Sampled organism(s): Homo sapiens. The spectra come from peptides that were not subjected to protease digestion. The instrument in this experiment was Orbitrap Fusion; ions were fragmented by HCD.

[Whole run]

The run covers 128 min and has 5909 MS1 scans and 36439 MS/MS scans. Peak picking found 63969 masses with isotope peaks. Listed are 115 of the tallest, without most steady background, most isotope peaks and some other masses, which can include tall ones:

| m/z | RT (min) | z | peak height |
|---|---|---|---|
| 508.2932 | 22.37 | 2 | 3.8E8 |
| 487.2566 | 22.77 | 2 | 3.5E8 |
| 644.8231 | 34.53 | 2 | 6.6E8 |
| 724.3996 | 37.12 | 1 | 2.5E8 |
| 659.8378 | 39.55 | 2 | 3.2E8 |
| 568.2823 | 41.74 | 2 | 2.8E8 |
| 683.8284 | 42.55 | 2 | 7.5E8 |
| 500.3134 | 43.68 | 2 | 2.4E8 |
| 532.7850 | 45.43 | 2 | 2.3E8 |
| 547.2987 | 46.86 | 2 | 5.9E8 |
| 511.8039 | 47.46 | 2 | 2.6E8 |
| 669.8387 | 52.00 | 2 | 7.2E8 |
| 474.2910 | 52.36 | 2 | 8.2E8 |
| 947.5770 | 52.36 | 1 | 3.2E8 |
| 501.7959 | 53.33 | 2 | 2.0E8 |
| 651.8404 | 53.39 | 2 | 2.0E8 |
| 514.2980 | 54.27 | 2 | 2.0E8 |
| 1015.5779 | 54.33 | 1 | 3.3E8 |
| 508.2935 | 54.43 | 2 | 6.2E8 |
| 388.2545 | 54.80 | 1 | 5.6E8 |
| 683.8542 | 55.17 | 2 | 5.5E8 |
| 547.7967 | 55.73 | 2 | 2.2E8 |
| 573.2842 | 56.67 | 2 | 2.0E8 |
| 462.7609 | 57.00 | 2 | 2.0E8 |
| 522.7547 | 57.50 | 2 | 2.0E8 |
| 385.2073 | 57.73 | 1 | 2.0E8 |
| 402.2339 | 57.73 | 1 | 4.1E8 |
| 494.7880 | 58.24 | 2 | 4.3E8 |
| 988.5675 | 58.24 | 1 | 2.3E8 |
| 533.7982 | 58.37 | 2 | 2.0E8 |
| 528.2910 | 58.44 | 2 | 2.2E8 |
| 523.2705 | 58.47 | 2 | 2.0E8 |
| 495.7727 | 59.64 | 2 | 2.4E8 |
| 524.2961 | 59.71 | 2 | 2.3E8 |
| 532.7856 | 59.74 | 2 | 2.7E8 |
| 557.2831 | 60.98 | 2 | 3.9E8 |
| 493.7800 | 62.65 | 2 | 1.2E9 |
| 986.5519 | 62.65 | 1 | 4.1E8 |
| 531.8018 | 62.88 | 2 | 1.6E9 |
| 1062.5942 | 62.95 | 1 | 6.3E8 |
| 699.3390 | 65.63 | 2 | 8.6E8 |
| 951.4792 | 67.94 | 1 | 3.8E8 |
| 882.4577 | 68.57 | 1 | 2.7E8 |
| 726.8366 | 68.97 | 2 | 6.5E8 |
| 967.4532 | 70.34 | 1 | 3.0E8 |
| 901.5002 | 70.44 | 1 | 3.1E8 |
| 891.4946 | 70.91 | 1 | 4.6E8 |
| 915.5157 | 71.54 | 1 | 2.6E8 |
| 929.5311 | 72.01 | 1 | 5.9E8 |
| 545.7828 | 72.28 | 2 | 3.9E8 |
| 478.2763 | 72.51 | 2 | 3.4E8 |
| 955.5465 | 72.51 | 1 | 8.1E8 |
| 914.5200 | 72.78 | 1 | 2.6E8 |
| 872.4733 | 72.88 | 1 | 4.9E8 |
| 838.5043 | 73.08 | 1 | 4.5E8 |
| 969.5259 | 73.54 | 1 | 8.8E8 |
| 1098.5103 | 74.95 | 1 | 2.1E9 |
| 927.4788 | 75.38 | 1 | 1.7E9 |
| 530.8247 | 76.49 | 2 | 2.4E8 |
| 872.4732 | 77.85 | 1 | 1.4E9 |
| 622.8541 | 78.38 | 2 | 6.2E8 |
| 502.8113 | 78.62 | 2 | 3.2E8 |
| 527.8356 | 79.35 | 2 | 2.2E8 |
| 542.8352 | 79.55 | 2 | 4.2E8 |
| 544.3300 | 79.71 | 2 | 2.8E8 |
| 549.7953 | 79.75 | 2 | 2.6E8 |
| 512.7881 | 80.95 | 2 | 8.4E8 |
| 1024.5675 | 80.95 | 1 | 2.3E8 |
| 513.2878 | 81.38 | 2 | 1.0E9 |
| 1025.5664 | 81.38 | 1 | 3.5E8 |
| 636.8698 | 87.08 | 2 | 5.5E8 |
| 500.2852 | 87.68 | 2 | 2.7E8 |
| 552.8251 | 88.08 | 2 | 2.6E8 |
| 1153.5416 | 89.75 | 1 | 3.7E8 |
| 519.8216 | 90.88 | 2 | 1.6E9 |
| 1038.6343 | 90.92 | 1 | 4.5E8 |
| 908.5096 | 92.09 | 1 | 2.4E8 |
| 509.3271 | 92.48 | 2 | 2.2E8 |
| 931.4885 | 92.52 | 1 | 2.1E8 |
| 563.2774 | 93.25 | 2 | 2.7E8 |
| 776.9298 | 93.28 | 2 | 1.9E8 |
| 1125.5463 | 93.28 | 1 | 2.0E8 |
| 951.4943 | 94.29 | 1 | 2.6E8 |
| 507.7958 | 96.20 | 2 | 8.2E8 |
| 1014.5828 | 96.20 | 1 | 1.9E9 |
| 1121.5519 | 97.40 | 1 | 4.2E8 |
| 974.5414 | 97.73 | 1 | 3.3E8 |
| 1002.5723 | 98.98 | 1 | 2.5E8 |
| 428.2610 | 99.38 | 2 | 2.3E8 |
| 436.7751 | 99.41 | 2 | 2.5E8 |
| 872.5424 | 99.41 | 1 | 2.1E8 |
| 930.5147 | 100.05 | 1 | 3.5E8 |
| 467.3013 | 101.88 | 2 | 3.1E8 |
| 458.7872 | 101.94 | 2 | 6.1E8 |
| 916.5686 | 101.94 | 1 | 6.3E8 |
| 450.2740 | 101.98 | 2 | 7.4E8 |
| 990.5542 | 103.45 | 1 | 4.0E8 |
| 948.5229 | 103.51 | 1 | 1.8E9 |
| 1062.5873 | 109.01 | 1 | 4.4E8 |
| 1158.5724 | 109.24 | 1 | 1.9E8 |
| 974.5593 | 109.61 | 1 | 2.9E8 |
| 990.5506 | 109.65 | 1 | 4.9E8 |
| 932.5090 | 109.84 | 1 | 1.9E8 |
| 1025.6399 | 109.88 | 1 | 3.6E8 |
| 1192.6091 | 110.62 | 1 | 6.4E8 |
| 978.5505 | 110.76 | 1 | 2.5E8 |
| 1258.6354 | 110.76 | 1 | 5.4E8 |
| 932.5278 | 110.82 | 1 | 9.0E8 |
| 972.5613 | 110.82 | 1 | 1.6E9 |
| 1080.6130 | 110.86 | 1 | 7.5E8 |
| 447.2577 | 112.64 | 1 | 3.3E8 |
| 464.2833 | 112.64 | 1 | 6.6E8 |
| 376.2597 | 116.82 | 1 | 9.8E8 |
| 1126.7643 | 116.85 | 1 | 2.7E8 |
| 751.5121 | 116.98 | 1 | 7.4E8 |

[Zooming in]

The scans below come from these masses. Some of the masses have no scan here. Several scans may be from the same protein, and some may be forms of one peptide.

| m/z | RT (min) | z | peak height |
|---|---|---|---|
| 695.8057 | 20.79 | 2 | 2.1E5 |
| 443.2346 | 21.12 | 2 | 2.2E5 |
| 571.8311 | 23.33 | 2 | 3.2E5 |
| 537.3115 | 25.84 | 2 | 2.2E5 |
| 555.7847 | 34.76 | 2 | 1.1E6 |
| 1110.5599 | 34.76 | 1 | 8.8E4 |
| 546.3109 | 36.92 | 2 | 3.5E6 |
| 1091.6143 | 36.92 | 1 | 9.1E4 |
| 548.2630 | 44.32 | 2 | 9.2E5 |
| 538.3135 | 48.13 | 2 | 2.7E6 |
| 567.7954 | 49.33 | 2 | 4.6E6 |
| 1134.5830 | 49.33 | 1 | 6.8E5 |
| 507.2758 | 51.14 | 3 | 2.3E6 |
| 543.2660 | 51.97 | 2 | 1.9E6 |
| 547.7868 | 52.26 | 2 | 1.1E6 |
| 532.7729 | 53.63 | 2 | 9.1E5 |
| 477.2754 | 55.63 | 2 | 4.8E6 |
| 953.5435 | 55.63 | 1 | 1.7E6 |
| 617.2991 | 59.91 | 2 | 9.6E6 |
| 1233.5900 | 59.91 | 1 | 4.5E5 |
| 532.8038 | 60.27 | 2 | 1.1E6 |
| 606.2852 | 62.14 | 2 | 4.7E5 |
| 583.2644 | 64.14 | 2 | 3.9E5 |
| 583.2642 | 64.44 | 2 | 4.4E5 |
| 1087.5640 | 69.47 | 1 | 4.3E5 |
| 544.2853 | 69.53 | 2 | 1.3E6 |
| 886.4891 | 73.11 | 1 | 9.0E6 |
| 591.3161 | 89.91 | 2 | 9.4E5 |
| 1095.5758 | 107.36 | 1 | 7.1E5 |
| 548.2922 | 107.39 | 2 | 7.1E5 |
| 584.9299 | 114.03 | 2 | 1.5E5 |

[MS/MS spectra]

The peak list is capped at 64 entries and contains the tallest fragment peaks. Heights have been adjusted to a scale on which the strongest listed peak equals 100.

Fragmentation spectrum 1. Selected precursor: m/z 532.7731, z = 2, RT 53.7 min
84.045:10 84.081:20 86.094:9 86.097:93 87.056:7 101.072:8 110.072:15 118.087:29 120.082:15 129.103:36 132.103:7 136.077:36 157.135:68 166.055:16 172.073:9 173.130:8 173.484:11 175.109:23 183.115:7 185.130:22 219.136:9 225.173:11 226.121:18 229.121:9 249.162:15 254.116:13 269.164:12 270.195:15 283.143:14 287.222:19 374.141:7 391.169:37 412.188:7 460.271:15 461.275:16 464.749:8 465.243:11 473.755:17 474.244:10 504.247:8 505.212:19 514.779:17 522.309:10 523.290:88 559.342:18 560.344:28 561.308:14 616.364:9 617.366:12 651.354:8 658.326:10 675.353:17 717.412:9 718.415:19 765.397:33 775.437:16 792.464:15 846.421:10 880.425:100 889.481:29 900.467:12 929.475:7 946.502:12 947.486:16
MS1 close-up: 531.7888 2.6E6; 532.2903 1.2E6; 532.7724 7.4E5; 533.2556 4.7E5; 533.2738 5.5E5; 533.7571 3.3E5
Candidate peptides:
  ALDNERFTV, very strong, 99%
From: Transmembrane protein 94 (TMEM94, Q12767)
Annotation: 118.087 [y1+]; 219.136 [y2+]; 522.309 [y4+]; 651.354 [y5+]; 765.397 [y6+]; 880.425 [y7+]; 185.130 [b2+]; 846.421 [b7+]; 157.135 [a2+]; 84.045 [imm(E-H2O)]; 86.097 [imm(L/I)]; 87.056 [imm(N)]; 120.082 [imm(F)]

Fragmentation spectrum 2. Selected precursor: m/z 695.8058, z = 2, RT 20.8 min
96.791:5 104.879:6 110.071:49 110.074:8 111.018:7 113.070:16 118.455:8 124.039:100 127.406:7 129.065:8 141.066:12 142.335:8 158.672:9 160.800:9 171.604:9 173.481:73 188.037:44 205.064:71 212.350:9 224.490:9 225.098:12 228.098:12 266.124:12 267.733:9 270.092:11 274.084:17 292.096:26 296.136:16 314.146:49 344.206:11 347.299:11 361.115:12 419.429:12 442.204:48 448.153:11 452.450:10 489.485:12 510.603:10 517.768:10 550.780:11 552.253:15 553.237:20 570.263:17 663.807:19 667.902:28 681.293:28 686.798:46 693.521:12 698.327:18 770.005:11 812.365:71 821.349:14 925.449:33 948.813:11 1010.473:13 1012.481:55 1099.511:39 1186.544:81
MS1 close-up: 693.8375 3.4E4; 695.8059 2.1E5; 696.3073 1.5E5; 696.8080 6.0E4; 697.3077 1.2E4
Candidate peptides:
  GM[Oxidation]SSSLNQQGAHSA, very strong, 99%
From: Matrin-3 (MATR3, P43243)
Annotation: 314.146 [y3+]; 442.204 [y5+]; 570.263 [y6+]; 698.327 [y7+]; 812.365 [y8+]; 925.449 [y9+]; 1012.481 [y10+]; 1099.511 [y11+]; 1186.544 [y12+]; 205.064 [b2+]; 292.096 [b3+]; 821.349 [b8+]; 296.136 [y3-H2O+]; 552.253 [y6-H2O+]; 553.237 [y6-NH3+]; 681.293 [y7-NH3+]; 141.066 [b2-CH4SO+]; 228.098 [b3-CH4SO+]; 274.084 [b3-H2O+]; 361.115 [b4-H2O+]; 448.153 [b5-H2O+]; 663.807 [parent-CH4SO++]; 686.798 [parent-H2O++]; 129.065 [int(GA)]; 225.098 [int(HS)]; 266.124 [int(GAH)]; 110.071 [imm(H)]

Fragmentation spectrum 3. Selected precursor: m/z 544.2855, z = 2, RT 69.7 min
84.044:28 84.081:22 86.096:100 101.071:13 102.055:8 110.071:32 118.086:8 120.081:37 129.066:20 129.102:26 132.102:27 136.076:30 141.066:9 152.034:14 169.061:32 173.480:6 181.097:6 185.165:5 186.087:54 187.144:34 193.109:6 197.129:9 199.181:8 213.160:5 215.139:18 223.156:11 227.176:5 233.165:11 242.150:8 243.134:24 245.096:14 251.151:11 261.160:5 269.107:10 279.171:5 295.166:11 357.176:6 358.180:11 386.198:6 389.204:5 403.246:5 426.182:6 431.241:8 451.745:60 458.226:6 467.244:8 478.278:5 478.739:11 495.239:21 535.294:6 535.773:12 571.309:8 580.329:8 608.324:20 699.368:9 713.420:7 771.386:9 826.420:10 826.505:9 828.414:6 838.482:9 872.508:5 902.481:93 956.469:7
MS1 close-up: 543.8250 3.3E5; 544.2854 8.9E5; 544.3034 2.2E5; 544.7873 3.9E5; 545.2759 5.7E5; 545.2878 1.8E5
Candidate peptides:
  TLNELQEQL, very strong, 99%
From: Golgin subfamily A member 4 (GOLGA4, Q13439)
Annotation: 132.102 [y1+]; 389.204 [y3+]; 215.139 [b2+]; 458.226 [b4+]; 571.309 [b5+]; 699.368 [b6+]; 828.414 [b7+]; 956.469 [b8+]; 242.150 [y2-H2O+]; 243.134 [y2-NH3+]; 197.129 [b2-H2O+]; 187.144 [a2+]; 535.773 [parent-NH3++]; 357.176 [int(LNE)]; 84.044 [imm(E-H2O)]; 86.096 [imm(L/I)]; 101.071 [imm(Q)]; 102.055 [imm(E)]

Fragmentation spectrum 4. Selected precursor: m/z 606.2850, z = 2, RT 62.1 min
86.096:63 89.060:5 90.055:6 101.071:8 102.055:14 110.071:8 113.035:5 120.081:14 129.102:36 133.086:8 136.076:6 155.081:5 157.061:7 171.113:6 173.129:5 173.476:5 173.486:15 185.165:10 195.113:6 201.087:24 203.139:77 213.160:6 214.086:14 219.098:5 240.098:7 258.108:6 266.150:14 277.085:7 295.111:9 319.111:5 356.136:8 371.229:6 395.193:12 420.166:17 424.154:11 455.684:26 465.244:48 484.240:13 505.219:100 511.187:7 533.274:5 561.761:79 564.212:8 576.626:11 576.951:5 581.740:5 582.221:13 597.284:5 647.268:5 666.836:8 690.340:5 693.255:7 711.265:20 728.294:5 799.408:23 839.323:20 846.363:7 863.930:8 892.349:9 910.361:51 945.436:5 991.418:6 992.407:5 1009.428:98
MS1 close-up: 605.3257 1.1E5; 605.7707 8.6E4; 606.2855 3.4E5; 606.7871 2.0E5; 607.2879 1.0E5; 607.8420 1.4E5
Candidate peptides:
  FM[Oxidation]ESAEQAVLA, very strong, 99%
From: Drebrin (DBN1, Q16643)
Annotation: 90.055 [y1+]; 203.139 [y2+]; 295.111 [b2+]; 424.154 [b3+]; 511.187 [b4+]; 582.221 [b5+]; 711.265 [b6+]; 839.323 [b7+]; 910.361 [b8+]; 1009.428 [b9+]; 564.212 [b5-H2O+]; 647.268 [b6-CH4SO+]; 693.255 [b6-H2O+]; 846.363 [b8-CH4SO+]; 892.349 [b8-H2O+]; 945.436 [b9-CH4SO+]; 991.418 [b9-H2O+]; 992.407 [b9-NH3+]; 597.284 [parent-H2O++]; 171.113 [int(AV)]; 185.165 [int(VL-CO)]; 201.087 [int(AE)]; 213.160 [int(VL)]; 240.098 [int(EQ-H2O)]; 258.108 [int(EQ)]; 277.085 [int(M[Oxidation]E)]; 86.096 [imm(L/I)]; 101.071 [imm(Q)]; 102.055 [imm(E)]; 120.081 [imm(F)]

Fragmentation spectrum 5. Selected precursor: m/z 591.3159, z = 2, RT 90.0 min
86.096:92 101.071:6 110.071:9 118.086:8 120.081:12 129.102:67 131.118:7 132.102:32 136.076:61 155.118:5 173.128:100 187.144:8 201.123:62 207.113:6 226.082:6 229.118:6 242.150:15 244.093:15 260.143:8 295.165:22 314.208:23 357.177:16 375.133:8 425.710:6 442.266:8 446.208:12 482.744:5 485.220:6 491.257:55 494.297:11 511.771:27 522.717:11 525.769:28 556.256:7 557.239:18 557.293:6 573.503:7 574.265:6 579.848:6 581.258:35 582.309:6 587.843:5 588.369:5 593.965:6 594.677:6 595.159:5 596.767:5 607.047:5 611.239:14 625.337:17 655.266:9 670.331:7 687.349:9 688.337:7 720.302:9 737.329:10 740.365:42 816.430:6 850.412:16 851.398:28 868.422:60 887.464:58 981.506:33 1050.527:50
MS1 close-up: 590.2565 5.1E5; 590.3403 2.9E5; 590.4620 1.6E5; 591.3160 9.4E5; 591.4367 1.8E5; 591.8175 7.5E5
Candidate peptides:
  SLIQDMKAYL, very strong, 99%
From: Leucine-zipper-like transcriptional regulator 1 (LZTR1, Q8N653)
Annotation: 132.102 [y1+]; 295.165 [y2+]; 494.297 [y4+]; 625.337 [y5+]; 740.365 [y6+]; 868.422 [y7+]; 981.506 [y8+]; 491.257 [y8++]; 201.123 [b2+]; 314.208 [b3+]; 442.266 [b4+]; 557.293 [b5+]; 688.337 [b6+]; 816.430 [b7+]; 887.464 [b8+]; 1050.527 [b9+]; 525.769 [b9++]; 850.412 [y7-H2O+]; 851.398 [y7-NH3+]; 425.710 [y7-H2O++]; 482.744 [y8-NH3++]; 173.128 [a2+]; 582.309 [parent-H2O++]; 242.150 [int(IQ)]; 244.093 [int(QD)]; 260.143 [int(MK)]; 357.177 [int(IQD)]; 375.133 [int(QDM)]; 446.208 [int(DMKA)]; 86.096 [imm(L/I)]; 101.071 [imm(Q)]; 136.076 [imm(Y)]

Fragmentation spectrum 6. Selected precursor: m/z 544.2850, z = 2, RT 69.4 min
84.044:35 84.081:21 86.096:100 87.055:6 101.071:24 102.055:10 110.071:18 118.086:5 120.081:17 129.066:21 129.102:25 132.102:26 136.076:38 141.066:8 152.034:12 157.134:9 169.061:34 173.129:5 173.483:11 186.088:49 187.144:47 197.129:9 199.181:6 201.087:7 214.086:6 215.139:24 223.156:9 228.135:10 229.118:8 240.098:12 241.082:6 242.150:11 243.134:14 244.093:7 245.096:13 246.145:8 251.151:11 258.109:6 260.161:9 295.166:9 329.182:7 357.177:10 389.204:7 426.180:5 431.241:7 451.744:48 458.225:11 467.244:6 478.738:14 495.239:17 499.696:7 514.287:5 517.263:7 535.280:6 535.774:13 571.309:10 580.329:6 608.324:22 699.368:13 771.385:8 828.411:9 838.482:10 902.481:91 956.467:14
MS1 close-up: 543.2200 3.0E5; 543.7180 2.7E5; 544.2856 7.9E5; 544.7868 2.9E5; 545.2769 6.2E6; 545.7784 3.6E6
Same precursor as scan 3 and at about the same time. Recurring here: that scan's b2+, b4+, b5+, b6+, b7+, b8+, y1+ and y3+.
Candidate peptides:
  TLNELQEQL, very strong, 99%
From: Golgin subfamily A member 4 (GOLGA4, Q13439)
Annotation: 132.102 [y1+]; 260.161 [y2+]; 389.204 [y3+]; 517.263 [y4+]; 215.139 [b2+]; 329.182 [b3+]; 458.225 [b4+]; 571.309 [b5+]; 699.368 [b6+]; 828.411 [b7+]; 956.467 [b8+]; 242.150 [y2-H2O+]; 243.134 [y2-NH3+]; 197.129 [b2-H2O+]; 187.144 [a2+]; 535.280 [parent-H2O++]; 535.774 [parent-NH3++]; 357.177 [int(LNE)]; 84.044 [imm(E-H2O)]; 86.096 [imm(L/I)]; 87.055 [imm(N)]; 101.071 [imm(Q)]; 102.055 [imm(E)]

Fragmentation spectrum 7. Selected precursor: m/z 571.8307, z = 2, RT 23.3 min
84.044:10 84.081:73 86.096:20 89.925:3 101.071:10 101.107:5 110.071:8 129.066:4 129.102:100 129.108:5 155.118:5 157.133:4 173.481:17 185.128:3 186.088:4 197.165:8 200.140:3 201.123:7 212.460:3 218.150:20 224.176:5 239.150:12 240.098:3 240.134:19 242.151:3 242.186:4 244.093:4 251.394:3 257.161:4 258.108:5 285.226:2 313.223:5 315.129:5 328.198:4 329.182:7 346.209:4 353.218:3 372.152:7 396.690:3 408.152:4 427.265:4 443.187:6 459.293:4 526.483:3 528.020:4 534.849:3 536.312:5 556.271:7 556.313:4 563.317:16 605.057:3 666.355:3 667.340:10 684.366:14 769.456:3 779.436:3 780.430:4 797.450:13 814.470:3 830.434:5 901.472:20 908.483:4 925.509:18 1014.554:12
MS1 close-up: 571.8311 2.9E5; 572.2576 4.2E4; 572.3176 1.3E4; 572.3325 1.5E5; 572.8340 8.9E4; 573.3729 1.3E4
Candidate peptides:
  KLANEQIQKA, very strong, 99%
From: Anthrax toxin receptor 2 (ANTXR2, P58335)
Annotation: 218.150 [y2+]; 346.209 [y3+]; 459.293 [y4+]; 830.434 [y7+]; 901.472 [y8+]; 1014.554 [y9+]; 242.186 [b2+]; 313.223 [b3+]; 427.265 [b4+]; 556.313 [b5+]; 684.366 [b6+]; 797.450 [b7+]; 925.509 [b8+]; 200.140 [y2-H2O+]; 201.123 [y2-NH3+]; 328.198 [y3-H2O+]; 329.182 [y3-NH3+]; 224.176 [b2-H2O+]; 666.355 [b6-H2O+]; 667.340 [b6-NH3+]; 779.436 [b7-H2O+]; 780.430 [b7-NH3+]; 908.483 [b8-NH3+]; 101.107 [a1+]; 285.226 [a3+]; 769.456 [a7+]; 563.317 [parent-NH3++]; 315.129 [int(ANE)]; 372.152 [int(NEQ)]; 443.187 [int(ANEQ)]; 84.044 [imm(E-H2O)]; 84.081 [imm(K-NH3)]; 86.096 [imm(L/I)]; 101.071 [imm(Q)]

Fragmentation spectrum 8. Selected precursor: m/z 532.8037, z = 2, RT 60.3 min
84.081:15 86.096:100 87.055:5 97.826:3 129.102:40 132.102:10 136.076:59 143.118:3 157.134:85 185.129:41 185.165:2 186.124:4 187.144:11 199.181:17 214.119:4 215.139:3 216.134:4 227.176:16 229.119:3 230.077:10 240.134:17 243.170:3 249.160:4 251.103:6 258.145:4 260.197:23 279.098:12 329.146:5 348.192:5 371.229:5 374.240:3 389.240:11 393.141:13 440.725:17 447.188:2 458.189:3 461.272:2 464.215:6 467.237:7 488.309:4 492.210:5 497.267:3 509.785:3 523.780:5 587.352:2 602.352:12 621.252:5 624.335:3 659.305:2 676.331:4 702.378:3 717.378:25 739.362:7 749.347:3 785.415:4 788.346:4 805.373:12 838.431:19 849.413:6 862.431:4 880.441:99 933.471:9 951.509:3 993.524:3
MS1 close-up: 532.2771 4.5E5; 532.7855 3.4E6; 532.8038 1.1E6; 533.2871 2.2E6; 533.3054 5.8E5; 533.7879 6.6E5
Candidate peptides:
  ILVDYSKNL, very strong, 98%
From: Glucose-6-phosphate isomerase (GPI, P06744)
Annotation: 132.102 [y1+]; 374.240 [y3+]; 461.272 [y4+]; 624.335 [y5+]; 739.362 [y6+]; 838.431 [y7+]; 951.509 [y8+]; 227.176 [b2+]; 229.119 [y2-NH3+]; 199.181 [a2+]; 84.081 [imm(K-NH3)]; 86.096 [imm(L/I)]; 87.055 [imm(N)]; 136.076 [imm(Y)]
Probable co-eluting peptide: ALYDNVEKL, charge 2, m/z 532.79; its peaks: 185.129 [b2+]; 260.197 [y2+]; 348.192 [b3+]; 389.240 [y3+]; 488.309 [y4+]; 602.352 [y5+]; 676.331 [b6+]; 717.378 [y6+]; 805.373 [b7+]; 880.441 [y7+]; 933.471 [b8+]; 993.524 [y8+]

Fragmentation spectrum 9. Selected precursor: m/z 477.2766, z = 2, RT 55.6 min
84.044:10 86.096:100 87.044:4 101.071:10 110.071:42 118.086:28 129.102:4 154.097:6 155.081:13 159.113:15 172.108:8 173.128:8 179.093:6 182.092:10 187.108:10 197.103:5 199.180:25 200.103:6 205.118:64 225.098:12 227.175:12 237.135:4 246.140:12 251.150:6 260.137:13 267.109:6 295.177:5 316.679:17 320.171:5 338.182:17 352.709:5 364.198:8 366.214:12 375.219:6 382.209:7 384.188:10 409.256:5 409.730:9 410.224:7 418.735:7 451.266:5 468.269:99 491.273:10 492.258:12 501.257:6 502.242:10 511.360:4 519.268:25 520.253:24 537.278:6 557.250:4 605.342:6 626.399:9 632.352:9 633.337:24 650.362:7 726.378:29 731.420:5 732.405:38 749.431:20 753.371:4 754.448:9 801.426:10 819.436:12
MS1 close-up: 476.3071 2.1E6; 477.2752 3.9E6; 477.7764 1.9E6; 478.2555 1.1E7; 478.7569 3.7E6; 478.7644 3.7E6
Candidate peptides:
  QALSHLVSV, very strong, 98%
From: Proton-coupled zinc antiporter SLC30A5 (SLC30A5, Q8TAD4)
Annotation: 118.086 [y1+]; 205.118 [y2+]; 754.448 [y7+]; 200.103 [b2+]; 537.278 [b5+]; 650.362 [b6+]; 749.431 [b7+]; 375.219 [b7++]; 418.735 [b8++]; 187.108 [y2-H2O+]; 182.092 [b2-H2O+]; 295.177 [b3-H2O+]; 382.209 [b4-H2O+]; 519.268 [b5-H2O+]; 520.253 [b5-NH3+]; 260.137 [b5-H2O++]; 632.352 [b6-H2O+]; 633.337 [b6-NH3+]; 316.679 [b6-H2O++]; 731.420 [b7-H2O+]; 732.405 [b7-NH3+]; 366.214 [b7-H2O++]; 819.436 [b8-NH3+]; 409.730 [b8-H2O++]; 410.224 [b8-NH3++]; 101.071 [a1+]; 172.108 [a2+]; 468.269 [parent-H2O++]; 197.103 [int(SH-CO)]; 225.098 [int(SH)]; 251.150 [int(HL)]; 320.171 [int(LSH-H2O)]; 338.182 [int(LSH)]; 451.266 [int(LSHL)]; 84.044 [imm(Q-NH3)]; 86.096 [imm(L/I)]; 110.071 [imm(H)]

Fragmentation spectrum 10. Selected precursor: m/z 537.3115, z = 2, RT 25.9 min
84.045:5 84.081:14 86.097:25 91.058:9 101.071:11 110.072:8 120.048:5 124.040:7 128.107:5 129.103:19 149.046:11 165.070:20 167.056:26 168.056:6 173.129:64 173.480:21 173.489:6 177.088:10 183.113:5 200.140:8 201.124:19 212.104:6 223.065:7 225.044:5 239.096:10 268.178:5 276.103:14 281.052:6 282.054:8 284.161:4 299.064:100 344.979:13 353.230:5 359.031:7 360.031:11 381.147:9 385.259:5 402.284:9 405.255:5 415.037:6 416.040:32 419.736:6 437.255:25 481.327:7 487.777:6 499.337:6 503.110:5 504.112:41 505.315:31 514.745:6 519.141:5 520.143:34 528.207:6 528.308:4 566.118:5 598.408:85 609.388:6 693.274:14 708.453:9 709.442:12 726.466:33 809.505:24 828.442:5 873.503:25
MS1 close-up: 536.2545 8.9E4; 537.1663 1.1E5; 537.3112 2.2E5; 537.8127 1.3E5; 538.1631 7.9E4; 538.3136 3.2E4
Candidate peptides:
  SLM[Oxidation]QPVRKV, very strong, 99%
From: Vacuolar protein sorting-associated protein 4A (VPS4A, Q9UN37)
Annotation: 402.284 [y3+]; 598.408 [y5+]; 726.466 [y6+]; 873.503 [y7+]; 437.255 [y7++]; 201.124 [b2+]; 828.442 [b7+]; 385.259 [y3-NH3+]; 709.442 [y6-NH3+]; 809.505 [y7-CH4SO+]; 405.255 [y7-CH4SO++]; 183.113 [b2-H2O+]; 284.161 [b3-CH4SO+]; 173.129 [a2+]; 505.315 [parent-CH4SO++]; 528.308 [parent-H2O++]; 353.230 [int(PVR)]; 481.327 [int(PVRK)]; 84.045 [imm(Q-NH3)]; 84.081 [imm(K-NH3)]; 86.097 [imm(L/I)]; 101.071 [imm(Q)]

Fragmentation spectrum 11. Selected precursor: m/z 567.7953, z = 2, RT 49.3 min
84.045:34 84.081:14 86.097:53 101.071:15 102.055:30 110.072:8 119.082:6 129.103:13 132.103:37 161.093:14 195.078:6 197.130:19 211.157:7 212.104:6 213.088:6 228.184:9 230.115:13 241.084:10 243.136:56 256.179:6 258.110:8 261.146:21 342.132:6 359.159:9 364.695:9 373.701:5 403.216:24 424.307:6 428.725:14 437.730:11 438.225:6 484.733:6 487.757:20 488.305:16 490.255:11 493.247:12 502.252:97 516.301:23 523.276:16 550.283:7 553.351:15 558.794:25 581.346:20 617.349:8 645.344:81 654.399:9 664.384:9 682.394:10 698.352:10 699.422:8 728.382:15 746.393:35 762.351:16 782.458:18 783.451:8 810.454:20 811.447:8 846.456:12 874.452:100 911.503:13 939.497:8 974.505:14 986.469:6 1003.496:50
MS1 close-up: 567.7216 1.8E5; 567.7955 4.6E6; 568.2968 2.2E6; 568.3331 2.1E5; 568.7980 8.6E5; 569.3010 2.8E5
Candidate peptides:
  RVM[Oxidation]LETQEL, very strong, 99%
From: Partitioning defective 3 homolog (PARD3, Q8TEW0)
Annotation: 132.103 [y1+]; 261.146 [y2+]; 490.255 [y4+]; 256.179 [b2+]; 403.216 [b3+]; 516.301 [b4+]; 645.344 [b5+]; 746.393 [b6+]; 373.701 [b6++]; 874.452 [b7+]; 437.730 [b7++]; 1003.496 [b8+]; 502.252 [b8++]; 243.136 [y2-H2O+]; 581.346 [b5-CH4SO+]; 682.394 [b6-CH4SO+]; 728.382 [b6-H2O+]; 364.695 [b6-H2O++]; 810.454 [b7-CH4SO+]; 428.725 [b7-H2O++]; 939.497 [b8-CH4SO+]; 986.469 [b8-NH3+]; 493.247 [b8-H2O++]; 228.184 [a2+]; 488.305 [a4+]; 617.349 [a5+]; 846.456 [a7+]; 558.794 [parent-H2O++]; 212.104 [int(TQ-H2O)]; 230.115 [int(TQ)]; 258.110 [int(QE)]; 359.159 [int(ETQ)]; 84.045 [imm(E-H2O)]; 86.097 [imm(L/I)]; 101.071 [imm(Q)]; 102.055 [imm(E)]

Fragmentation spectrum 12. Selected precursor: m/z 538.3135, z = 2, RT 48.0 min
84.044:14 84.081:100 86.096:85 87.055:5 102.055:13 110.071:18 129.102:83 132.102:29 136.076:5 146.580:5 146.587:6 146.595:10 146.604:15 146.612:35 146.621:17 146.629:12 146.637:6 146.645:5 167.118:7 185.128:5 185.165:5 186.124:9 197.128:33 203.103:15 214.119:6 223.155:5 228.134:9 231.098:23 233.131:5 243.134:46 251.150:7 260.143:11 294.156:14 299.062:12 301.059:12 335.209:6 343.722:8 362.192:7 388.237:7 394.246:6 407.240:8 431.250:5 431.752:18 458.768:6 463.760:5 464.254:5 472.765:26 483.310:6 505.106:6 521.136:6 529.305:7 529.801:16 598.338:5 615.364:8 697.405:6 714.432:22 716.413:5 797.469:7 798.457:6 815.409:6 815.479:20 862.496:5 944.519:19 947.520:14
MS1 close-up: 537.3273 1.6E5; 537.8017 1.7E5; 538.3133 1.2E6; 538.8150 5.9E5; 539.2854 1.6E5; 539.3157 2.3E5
Candidate peptides:
  KMKINVTEI, very strong, 99%
From: N-myc-interactor (NMI, Q13287)
Annotation: 132.102 [y1+]; 362.192 [y3+]; 947.520 [y8+]; 260.143 [b2+]; 388.237 [b3+]; 615.364 [b5+]; 714.432 [b6+]; 815.479 [b7+]; 944.519 [b8+]; 472.765 [b8++]; 243.134 [y2-H2O+]; 483.310 [b4-H2O+]; 598.338 [b5-NH3+]; 697.405 [b6-NH3+]; 797.469 [b7-H2O+]; 798.457 [b7-NH3+]; 463.760 [b8-H2O++]; 464.254 [b8-NH3++]; 529.305 [parent-H2O++]; 529.801 [parent-NH3++]; 84.044 [imm(E-H2O)]; 84.081 [imm(K-NH3)]; 86.096 [imm(L/I)]; 87.055 [imm(N)]; 102.055 [imm(E)]

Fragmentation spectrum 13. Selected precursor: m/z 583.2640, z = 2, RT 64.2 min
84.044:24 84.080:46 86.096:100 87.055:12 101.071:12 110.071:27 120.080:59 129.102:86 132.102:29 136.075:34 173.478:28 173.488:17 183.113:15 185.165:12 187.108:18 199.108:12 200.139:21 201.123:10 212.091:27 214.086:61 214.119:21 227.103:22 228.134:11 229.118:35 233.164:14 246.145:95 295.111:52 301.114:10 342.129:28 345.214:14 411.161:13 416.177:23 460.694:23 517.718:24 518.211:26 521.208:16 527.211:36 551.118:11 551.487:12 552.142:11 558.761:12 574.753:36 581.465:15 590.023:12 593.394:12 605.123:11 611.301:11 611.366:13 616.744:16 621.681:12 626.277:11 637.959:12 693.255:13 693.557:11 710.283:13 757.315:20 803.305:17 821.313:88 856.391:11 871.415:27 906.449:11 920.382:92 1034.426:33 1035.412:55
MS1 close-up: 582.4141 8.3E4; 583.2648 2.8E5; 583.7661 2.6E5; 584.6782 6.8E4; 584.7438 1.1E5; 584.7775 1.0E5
Candidate peptides:
  FM[Oxidation]PEDGQVNI, very strong, 99%
From: Leucine-zipper-like transcriptional regulator 1 (LZTR1, Q8N653)
Annotation: 132.102 [y1+]; 246.145 [y2+]; 345.214 [y3+]; 871.415 [y8+]; 295.111 [b2+]; 521.208 [b4+]; 693.255 [b6+]; 821.313 [b7+]; 920.382 [b8+]; 1034.426 [b9+]; 228.134 [y2-H2O+]; 229.118 [y2-NH3+]; 757.315 [b7-CH4SO+]; 803.305 [b7-H2O+]; 574.753 [parent-NH3++]; 199.108 [int(PE-CO)]; 214.119 [int(VN)]; 227.103 [int(PE)]; 301.114 [int(DGQ)]; 342.129 [int(PED)]; 527.211 [int(PEDGQ)]; 626.277 [int(PEDGQV)]; 84.044 [imm(E-H2O)]; 86.096 [imm(L/I)]; 87.055 [imm(N)]; 101.071 [imm(Q)]; 120.080 [imm(F)]

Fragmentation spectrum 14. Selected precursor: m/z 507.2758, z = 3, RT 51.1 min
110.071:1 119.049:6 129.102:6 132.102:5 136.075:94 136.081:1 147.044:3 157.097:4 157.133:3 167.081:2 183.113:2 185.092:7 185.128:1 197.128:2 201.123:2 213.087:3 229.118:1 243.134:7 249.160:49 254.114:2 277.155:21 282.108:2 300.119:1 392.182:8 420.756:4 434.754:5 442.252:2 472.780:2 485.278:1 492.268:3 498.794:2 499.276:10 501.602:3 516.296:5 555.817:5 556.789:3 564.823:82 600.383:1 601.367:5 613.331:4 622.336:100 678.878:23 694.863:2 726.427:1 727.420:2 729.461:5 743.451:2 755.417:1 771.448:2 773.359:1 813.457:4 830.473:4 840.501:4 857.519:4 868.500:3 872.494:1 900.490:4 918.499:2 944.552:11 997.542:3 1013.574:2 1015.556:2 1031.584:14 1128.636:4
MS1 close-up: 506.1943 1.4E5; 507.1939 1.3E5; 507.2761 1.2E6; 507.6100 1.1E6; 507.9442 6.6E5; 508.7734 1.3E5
Candidate peptides: unassigned

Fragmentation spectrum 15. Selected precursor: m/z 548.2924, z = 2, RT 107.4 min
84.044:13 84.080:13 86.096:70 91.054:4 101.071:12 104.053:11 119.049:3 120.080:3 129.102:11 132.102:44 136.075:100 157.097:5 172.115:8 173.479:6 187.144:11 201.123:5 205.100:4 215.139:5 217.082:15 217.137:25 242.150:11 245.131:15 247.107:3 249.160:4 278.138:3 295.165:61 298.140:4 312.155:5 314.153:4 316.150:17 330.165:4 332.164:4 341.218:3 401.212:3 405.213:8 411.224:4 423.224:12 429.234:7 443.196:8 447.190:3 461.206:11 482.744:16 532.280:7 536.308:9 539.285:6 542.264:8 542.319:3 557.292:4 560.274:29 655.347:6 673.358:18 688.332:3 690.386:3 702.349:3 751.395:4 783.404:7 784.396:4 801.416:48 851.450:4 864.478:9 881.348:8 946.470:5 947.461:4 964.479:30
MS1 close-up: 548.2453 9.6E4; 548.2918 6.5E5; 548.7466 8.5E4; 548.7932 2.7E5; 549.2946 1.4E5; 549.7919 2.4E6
Candidate peptides:
  MLSEVLQYI, very strong, 99%
From: Transcriptional adapter 2-alpha (TADA2A, O75478)
Annotation: 132.102 [y1+]; 295.165 [y2+]; 423.224 [y3+]; 536.308 [y4+]; 851.450 [y7+]; 245.131 [b2+]; 332.164 [b3+]; 461.206 [b4+]; 560.274 [b5+]; 673.358 [b6+]; 801.416 [b7+]; 964.479 [b8+]; 405.213 [y3-H2O+]; 314.153 [b3-H2O+]; 443.196 [b4-H2O+]; 542.264 [b5-H2O+]; 655.347 [b6-H2O+]; 783.404 [b7-H2O+]; 784.396 [b7-NH3+]; 946.470 [b8-H2O+]; 947.461 [b8-NH3+]; 217.137 [a2+]; 532.280 [a5+]; 539.285 [parent-H2O++]; 201.123 [int(LS)]; 217.082 [int(SE)]; 242.150 [int(LQ)]; 298.140 [int(SEV-H2O)]; 312.155 [int(LSE-H2O)]; 316.150 [int(SEV)]; 330.165 [int(LSE)]; 341.218 [int(VLQ)]; 429.234 [int(LSEV)]; 84.044 [imm(E-H2O)]; 86.096 [imm(L/I)]; 101.071 [imm(Q)]; 104.053 [imm(M)]; 136.075 [imm(Y)]

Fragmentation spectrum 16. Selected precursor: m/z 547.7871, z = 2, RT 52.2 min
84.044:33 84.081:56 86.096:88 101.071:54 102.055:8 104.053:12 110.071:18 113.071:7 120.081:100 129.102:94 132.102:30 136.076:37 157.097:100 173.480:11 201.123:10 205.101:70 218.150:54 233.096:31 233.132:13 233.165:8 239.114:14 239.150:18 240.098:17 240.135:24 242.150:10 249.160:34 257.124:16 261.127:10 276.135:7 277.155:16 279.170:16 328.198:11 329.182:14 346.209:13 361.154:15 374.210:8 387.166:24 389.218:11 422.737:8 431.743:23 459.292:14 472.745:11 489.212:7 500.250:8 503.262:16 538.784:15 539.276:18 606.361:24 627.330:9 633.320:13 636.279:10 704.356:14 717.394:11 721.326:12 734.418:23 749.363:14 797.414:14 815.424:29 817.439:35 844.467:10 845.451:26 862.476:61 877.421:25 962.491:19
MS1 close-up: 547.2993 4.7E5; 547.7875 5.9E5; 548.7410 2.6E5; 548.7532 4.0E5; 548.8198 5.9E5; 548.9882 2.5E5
Candidate peptides:
  TMQQFLQKA, very strong, 99%
From: Protein FAM50A (FAM50A, Q14320)
Annotation: 218.150 [y2+]; 346.209 [y3+]; 459.292 [y4+]; 606.361 [y5+]; 734.418 [y6+]; 862.476 [y7+]; 431.743 [y7++]; 233.096 [b2+]; 361.154 [b3+]; 489.212 [b4+]; 636.279 [b5+]; 749.363 [b6+]; 877.421 [b7+]; 503.262 [b8++]; 201.123 [y2-NH3+]; 328.198 [y3-H2O+]; 329.182 [y3-NH3+]; 717.394 [y6-NH3+]; 845.451 [y7-NH3+]; 205.101 [a2+]; 538.784 [parent-H2O++]; 539.276 [parent-NH3++]; 242.150 [int(LQ)]; 257.124 [int(QQ)]; 276.135 [int(QF)]; 389.218 [int(QFL)]; 84.044 [imm(Q-NH3)]; 84.081 [imm(K-NH3)]; 86.096 [imm(L/I)]; 101.071 [imm(Q)]; 104.053 [imm(M)]; 120.081 [imm(F)]

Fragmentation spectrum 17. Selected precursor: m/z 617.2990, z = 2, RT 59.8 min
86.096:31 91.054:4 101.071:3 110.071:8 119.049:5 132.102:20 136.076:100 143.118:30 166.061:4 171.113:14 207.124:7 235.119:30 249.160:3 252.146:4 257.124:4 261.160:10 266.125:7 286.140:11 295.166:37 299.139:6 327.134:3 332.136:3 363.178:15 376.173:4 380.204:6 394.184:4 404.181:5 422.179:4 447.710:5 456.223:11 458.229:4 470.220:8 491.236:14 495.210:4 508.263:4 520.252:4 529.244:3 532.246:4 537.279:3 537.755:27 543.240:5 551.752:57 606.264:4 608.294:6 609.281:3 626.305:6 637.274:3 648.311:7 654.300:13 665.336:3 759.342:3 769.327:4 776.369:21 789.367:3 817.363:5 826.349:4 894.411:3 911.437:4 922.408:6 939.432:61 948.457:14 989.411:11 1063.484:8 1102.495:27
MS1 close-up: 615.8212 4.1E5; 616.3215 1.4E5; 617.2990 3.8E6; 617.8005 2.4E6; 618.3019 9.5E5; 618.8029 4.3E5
Candidate peptides:
  GLDPHQQYYI, very strong, 99%
From: T-box transcription factor TBX15 (TBX15, Q96SF7) (or a close relative)
Annotation: 132.102 [y1+]; 295.166 [y2+]; 458.229 [y3+]; 948.457 [y7+]; 1063.484 [y8+]; 532.246 [y8++]; 171.113 [b2+]; 286.140 [b3+]; 520.252 [b5+]; 648.311 [b6+]; 776.369 [b7+]; 939.432 [b8+]; 470.220 [b8++]; 1102.495 [b9+]; 551.752 [b9++]; 759.342 [b7-NH3+]; 922.408 [b8-NH3+]; 543.240 [b9-NH3++]; 143.118 [a2+]; 911.437 [a8+]; 608.294 [parent-H2O++]; 207.124 [int(PH-CO)]; 235.119 [int(PH)]; 257.124 [int(QQ)]; 266.125 [int(HQ)]; 299.139 [int(YY-CO)]; 327.134 [int(YY)]; 363.178 [int(PHQ)]; 394.184 [int(HQQ)]; 491.236 [int(PHQQ)]; 654.300 [int(PHQQY)]; 817.363 [int(PHQQYY)]; 86.096 [imm(L/I)]; 101.071 [imm(Q)]; 110.071 [imm(H)]; 136.076 [imm(Y)]

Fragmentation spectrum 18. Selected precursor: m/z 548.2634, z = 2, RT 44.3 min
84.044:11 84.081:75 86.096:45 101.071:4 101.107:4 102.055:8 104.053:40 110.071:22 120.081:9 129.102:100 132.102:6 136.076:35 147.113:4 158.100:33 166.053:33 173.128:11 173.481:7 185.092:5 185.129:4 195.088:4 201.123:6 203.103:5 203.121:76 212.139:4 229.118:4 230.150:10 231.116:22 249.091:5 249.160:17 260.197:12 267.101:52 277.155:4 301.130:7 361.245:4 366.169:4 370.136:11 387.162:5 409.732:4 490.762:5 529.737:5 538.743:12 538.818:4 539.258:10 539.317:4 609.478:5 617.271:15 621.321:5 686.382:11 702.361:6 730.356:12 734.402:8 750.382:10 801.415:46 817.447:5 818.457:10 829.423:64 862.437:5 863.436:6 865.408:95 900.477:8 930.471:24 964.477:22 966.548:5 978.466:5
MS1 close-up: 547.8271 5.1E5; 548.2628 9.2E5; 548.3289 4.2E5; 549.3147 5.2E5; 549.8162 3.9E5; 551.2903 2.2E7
Candidate peptides:
  MVDDRLVTM[Oxidation], very strong, 99%
From: Ras-related protein Rab-7a (RAB7A, P51149)
Annotation: 166.053 [y1+]; 267.101 [y2+]; 366.169 [y3+]; 750.382 [y6+]; 865.408 [y7+]; 964.477 [y8+]; 231.116 [b2+]; 617.271 [b5+]; 730.356 [b6+]; 829.423 [b7+]; 930.471 [b8+]; 102.055 [y1-CH4SO+]; 203.103 [y2-CH4SO+]; 249.091 [y2-H2O+]; 686.382 [y6-CH4SO+]; 801.415 [y7-CH4SO+]; 900.477 [y8-CH4SO+]; 203.121 [a2+]; 702.361 [a6+]; 539.258 [parent-H2O++]; 173.128 [int(VT-CO)]; 201.123 [int(VT)]; 387.162 [int(DDR)]; 86.096 [imm(L/I)]; 104.053 [imm(M)]

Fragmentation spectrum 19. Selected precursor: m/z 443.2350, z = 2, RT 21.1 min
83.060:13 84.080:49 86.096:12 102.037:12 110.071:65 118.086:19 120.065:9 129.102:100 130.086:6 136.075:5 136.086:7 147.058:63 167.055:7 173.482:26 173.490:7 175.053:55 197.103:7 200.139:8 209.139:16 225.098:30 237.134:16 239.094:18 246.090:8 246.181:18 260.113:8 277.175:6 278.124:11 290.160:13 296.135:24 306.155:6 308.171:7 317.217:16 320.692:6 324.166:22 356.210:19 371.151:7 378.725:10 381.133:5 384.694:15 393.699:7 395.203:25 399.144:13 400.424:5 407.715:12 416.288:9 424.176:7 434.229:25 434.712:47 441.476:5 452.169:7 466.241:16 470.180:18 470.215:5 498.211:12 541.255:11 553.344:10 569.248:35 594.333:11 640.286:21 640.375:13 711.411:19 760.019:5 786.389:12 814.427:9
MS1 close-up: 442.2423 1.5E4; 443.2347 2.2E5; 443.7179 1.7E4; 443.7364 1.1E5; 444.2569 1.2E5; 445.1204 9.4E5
Candidate peptides:
  ACASHVAKV, very strong, 99%
From: Drebrin (DBN1, Q16643)
Annotation: 118.086 [y1+]; 246.181 [y2+]; 317.217 [y3+]; 416.288 [y4+]; 553.344 [y5+]; 277.175 [y5++]; 640.375 [y6+]; 320.692 [y6++]; 711.411 [y7+]; 356.210 [y7++]; 814.427 [y8+]; 407.715 [y8++]; 175.053 [b2+]; 246.090 [b3+]; 470.180 [b5+]; 569.248 [b6+]; 640.286 [b7+]; 384.694 [b8++]; 452.169 [b5-H2O+]; 147.058 [a2+]; 541.255 [a6+]; 434.229 [parent-H2O++]; 197.103 [int(SH-CO)]; 200.139 [int(AK)]; 209.139 [int(HV-CO)]; 225.098 [int(SH)]; 237.134 [int(HV)]; 278.124 [int(ASH-H2O)]; 296.135 [int(ASH)]; 306.155 [int(SHV-H2O)]; 308.171 [int(HVA)]; 324.166 [int(SHV)]; 395.203 [int(ASHV)]; 399.144 [int(CASH)]; 84.080 [imm(K-NH3)]; 110.071 [imm(H)]

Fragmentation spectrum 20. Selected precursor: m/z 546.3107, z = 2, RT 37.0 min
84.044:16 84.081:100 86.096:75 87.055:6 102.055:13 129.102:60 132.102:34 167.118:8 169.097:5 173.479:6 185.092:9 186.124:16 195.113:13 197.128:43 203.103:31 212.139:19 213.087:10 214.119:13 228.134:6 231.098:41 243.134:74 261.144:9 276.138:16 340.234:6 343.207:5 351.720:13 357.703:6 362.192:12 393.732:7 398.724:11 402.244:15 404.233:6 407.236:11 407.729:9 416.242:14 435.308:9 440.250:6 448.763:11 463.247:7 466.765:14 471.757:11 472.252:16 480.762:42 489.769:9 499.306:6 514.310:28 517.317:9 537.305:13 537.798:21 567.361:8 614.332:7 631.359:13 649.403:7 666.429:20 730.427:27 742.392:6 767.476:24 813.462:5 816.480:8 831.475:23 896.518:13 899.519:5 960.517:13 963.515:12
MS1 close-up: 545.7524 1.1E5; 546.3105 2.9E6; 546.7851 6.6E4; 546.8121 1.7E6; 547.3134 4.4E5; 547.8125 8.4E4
Relative to scan 12, this peptide measures about 15.99 Da heavier. Shared peaks include that scan's y1+ and y3+. Moved by the same mass: that scan's b2+ to 276.138, b3+ to 404.233, b5+ to 631.359, b6+ to 730.427, b7+ to 831.475.
Candidate peptides:
  KM[Oxidation]KINVTEI, very strong, 99%
From: N-myc-interactor (NMI, Q13287)
Annotation: 132.102 [y1+]; 261.144 [y2+]; 362.192 [y3+]; 816.480 [y7+]; 963.515 [y8+]; 276.138 [b2+]; 404.233 [b3+]; 517.317 [b4+]; 631.359 [b5+]; 730.427 [b6+]; 831.475 [b7+]; 416.242 [b7++]; 960.517 [b8+]; 480.762 [b8++]; 243.134 [y2-H2O+]; 899.519 [y8-CH4SO+]; 212.139 [b2-CH4SO+]; 340.234 [b3-CH4SO+]; 499.306 [b4-H2O+]; 567.361 [b5-CH4SO+]; 614.332 [b5-NH3+]; 666.429 [b6-CH4SO+]; 767.476 [b7-CH4SO+]; 813.462 [b7-H2O+]; 407.236 [b7-H2O++]; 407.729 [b7-NH3++]; 896.518 [b8-CH4SO+]; 471.757 [b8-H2O++]; 472.252 [b8-NH3++]; 514.310 [parent-CH4SO++]; 537.305 [parent-H2O++]; 537.798 [parent-NH3++]; 186.124 [int(NV-CO)]; 203.103 [int(TE-CO)]; 213.087 [int(TE-H2O)]; 214.119 [int(NV)]; 228.134 [int(IN)]; 231.098 [int(TE)]; 84.044 [imm(E-H2O)]; 84.081 [imm(K-NH3)]; 86.096 [imm(L/I)]; 87.055 [imm(N)]; 102.055 [imm(E)]

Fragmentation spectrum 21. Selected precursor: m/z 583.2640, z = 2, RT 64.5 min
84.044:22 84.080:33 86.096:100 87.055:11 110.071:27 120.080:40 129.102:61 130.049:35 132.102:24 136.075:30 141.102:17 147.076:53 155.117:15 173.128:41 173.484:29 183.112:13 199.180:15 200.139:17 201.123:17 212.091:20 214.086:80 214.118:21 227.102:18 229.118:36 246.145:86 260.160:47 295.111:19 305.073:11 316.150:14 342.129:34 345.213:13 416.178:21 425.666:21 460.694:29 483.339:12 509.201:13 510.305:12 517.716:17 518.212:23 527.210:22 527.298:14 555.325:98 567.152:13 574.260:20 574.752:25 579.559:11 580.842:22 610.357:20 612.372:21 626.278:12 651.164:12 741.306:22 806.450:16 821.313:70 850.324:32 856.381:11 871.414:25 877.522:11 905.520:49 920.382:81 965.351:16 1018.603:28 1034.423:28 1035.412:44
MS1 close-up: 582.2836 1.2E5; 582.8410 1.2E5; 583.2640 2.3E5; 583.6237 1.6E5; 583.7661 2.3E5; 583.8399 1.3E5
The same precursor as scan 13 and at about the same time. The peaks in common include scan 13's b2+, b7+, b8+, b9+, y1+, y2+, y3+ and y8+.
Candidate peptides:
  FM[Oxidation]PEDGQVNI, strong, 90%
From: Leucine-zipper-like transcriptional regulator 1 (LZTR1, Q8N653)
Annotation: 132.102 [y1+]; 246.145 [y2+]; 345.213 [y3+]; 871.414 [y8+]; 295.111 [b2+]; 821.313 [b7+]; 920.382 [b8+]; 1034.423 [b9+]; 229.118 [y2-NH3+]; 856.381 [b8-CH4SO+]; 574.260 [parent-H2O++]; 574.752 [parent-NH3++]; 342.129 [int(PED)]; 527.210 [int(PEDGQ)]; 626.278 [int(PEDGQV)]; 84.044 [imm(E-H2O)]; 86.096 [imm(L/I)]; 87.055 [imm(N)]; 120.080 [imm(F)]

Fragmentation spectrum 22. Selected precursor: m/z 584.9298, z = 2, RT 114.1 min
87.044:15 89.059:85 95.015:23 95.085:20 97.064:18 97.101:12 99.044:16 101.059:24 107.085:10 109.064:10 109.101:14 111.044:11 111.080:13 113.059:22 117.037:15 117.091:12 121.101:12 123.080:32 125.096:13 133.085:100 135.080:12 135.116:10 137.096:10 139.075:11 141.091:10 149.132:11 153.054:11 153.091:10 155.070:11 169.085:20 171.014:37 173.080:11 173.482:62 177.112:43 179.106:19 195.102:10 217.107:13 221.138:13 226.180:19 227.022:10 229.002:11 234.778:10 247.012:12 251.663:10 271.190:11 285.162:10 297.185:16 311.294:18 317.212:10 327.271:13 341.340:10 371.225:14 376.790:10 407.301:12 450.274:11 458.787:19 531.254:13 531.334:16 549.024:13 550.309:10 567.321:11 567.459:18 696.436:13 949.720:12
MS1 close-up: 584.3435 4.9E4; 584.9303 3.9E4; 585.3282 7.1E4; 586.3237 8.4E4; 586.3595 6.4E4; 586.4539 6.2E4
Candidate peptides: no reliable match

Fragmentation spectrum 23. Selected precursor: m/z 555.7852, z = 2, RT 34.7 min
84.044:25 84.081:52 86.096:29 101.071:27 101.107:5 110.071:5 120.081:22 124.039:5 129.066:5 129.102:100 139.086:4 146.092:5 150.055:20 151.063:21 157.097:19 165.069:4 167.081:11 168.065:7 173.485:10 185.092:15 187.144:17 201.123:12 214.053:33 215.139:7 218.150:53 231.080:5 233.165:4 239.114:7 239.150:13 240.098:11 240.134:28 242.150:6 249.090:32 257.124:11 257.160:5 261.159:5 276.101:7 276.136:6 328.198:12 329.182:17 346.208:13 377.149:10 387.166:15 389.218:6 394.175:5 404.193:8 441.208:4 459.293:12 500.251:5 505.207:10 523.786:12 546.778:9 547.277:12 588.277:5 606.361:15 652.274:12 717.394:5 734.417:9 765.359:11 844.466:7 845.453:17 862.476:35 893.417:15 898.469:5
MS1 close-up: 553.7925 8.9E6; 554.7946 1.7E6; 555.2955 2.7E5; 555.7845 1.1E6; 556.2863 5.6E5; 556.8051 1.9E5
Relative to scan 16, the neutral mass is about 16.00 Da heavier. Shared peaks include scan 16's y2+, y3+, y4+, y5+, y6+ and y7+. Shifted by that mass: scan 16's b2+ to 249.090, b3+ to 377.149, b4+ to 505.207, b5+ to 652.274, b6+ to 765.359.
Candidate peptides:
  TM[Oxidation]QQFLQKA, very strong, 99%
From: Protein FAM50A (FAM50A, Q14320)
Annotation: 218.150 [y2+]; 346.208 [y3+]; 459.293 [y4+]; 606.361 [y5+]; 734.417 [y6+]; 862.476 [y7+]; 249.090 [b2+]; 377.149 [b3+]; 505.207 [b4+]; 652.274 [b5+]; 765.359 [b6+]; 893.417 [b7+]; 201.123 [y2-NH3+]; 328.198 [y3-H2O+]; 329.182 [y3-NH3+]; 717.394 [y6-NH3+]; 845.453 [y7-NH3+]; 185.092 [b2-CH4SO+]; 231.080 [b2-H2O+]; 441.208 [b4-CH4SO+]; 588.277 [b5-CH4SO+]; 523.786 [parent-CH4SO++]; 546.778 [parent-H2O++]; 389.218 [int(QFL)]; 404.193 [int(QQF)]; 84.044 [imm(Q-NH3)]; 84.081 [imm(K-NH3)]; 86.096 [imm(L/I)]; 101.071 [imm(Q)]; 101.107 [imm(K)]; 120.081 [imm(F)]; 547.277 [parent-H2O++ 13C]

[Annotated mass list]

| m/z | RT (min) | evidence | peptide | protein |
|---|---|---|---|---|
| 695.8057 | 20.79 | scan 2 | GM[Oxidation]SSSLNQQGAHSA | MATR3 |
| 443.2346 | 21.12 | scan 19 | ACASHVAKV | DBN1 |
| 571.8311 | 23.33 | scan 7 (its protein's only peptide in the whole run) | KLANEQIQKA | ANTXR2 (rests on one peptide) |
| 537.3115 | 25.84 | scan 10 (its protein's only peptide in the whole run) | SLM[Oxidation]QPVRKV | VPS4A (rests on one peptide) |
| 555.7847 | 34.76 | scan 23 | TM[Oxidation]QQFLQKA | FAM50A |
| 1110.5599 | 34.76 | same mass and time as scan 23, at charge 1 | TM[Oxidation]QQFLQKA | FAM50A |
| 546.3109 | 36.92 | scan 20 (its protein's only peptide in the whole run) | KM[Oxidation]KINVTEI | NMI (rests on one peptide) |
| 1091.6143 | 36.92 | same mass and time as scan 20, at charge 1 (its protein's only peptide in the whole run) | KM[Oxidation]KINVTEI | NMI (rests on one peptide) |
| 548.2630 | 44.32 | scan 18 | MVDDRLVTM[Oxidation] | RAB7A |
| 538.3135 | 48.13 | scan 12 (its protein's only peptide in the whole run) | KMKINVTEI | NMI (rests on one peptide) |
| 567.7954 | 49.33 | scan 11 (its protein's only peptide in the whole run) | RVM[Oxidation]LETQEL | PARD3 (rests on one peptide) |
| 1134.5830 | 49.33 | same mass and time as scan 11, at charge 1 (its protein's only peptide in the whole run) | RVM[Oxidation]LETQEL | PARD3 (rests on one peptide) |
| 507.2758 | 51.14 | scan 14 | unlabelled | - |
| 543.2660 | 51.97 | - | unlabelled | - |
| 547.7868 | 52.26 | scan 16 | TMQQFLQKA | FAM50A |
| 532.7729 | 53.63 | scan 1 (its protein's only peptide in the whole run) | ALDNERFTV | TMEM94 (rests on one peptide) |
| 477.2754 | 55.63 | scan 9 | QALSHLVSV | SLC30A5 |
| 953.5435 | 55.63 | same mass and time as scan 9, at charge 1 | QALSHLVSV | SLC30A5 |
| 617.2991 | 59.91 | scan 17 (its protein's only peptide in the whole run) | GLDPHQQYYI | TBX15 (or a close relative) (rests on one peptide) |
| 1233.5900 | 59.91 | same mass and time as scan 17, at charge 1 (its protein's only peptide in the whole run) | GLDPHQQYYI | TBX15 (or a close relative) (rests on one peptide) |
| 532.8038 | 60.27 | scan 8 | ILVDYSKNL | GPI |
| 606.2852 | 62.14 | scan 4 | FM[Oxidation]ESAEQAVLA | DBN1 |
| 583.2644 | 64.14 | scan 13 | FM[Oxidation]PEDGQVNI | LZTR1 |
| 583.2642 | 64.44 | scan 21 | FM[Oxidation]PEDGQVNI | LZTR1 |
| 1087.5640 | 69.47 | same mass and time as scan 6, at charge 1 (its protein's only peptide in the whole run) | TLNELQEQL | GOLGA4 (rests on one peptide) |
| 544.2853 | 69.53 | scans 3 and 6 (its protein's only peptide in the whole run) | TLNELQEQL | GOLGA4 (rests on one peptide) |
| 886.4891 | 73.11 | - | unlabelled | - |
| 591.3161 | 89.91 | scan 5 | SLIQDMKAYL | LZTR1 |
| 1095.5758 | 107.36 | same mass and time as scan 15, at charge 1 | MLSEVLQYI | TADA2A |
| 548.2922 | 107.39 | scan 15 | MLSEVLQYI | TADA2A |
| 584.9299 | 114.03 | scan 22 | unlabelled | - |

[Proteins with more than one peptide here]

- Scans 4 and 19: 2 peptides of Drebrin (DBN1, Q16643). These scans cover residues 97-105 and 423-433 of its 649 residues.
- Scans 5, 13 and 21: 2 peptides of Leucine-zipper-like transcriptional regulator 1 (LZTR1, Q8N653). These scans cover residues 650-659 and 699-708 of its 840 residues.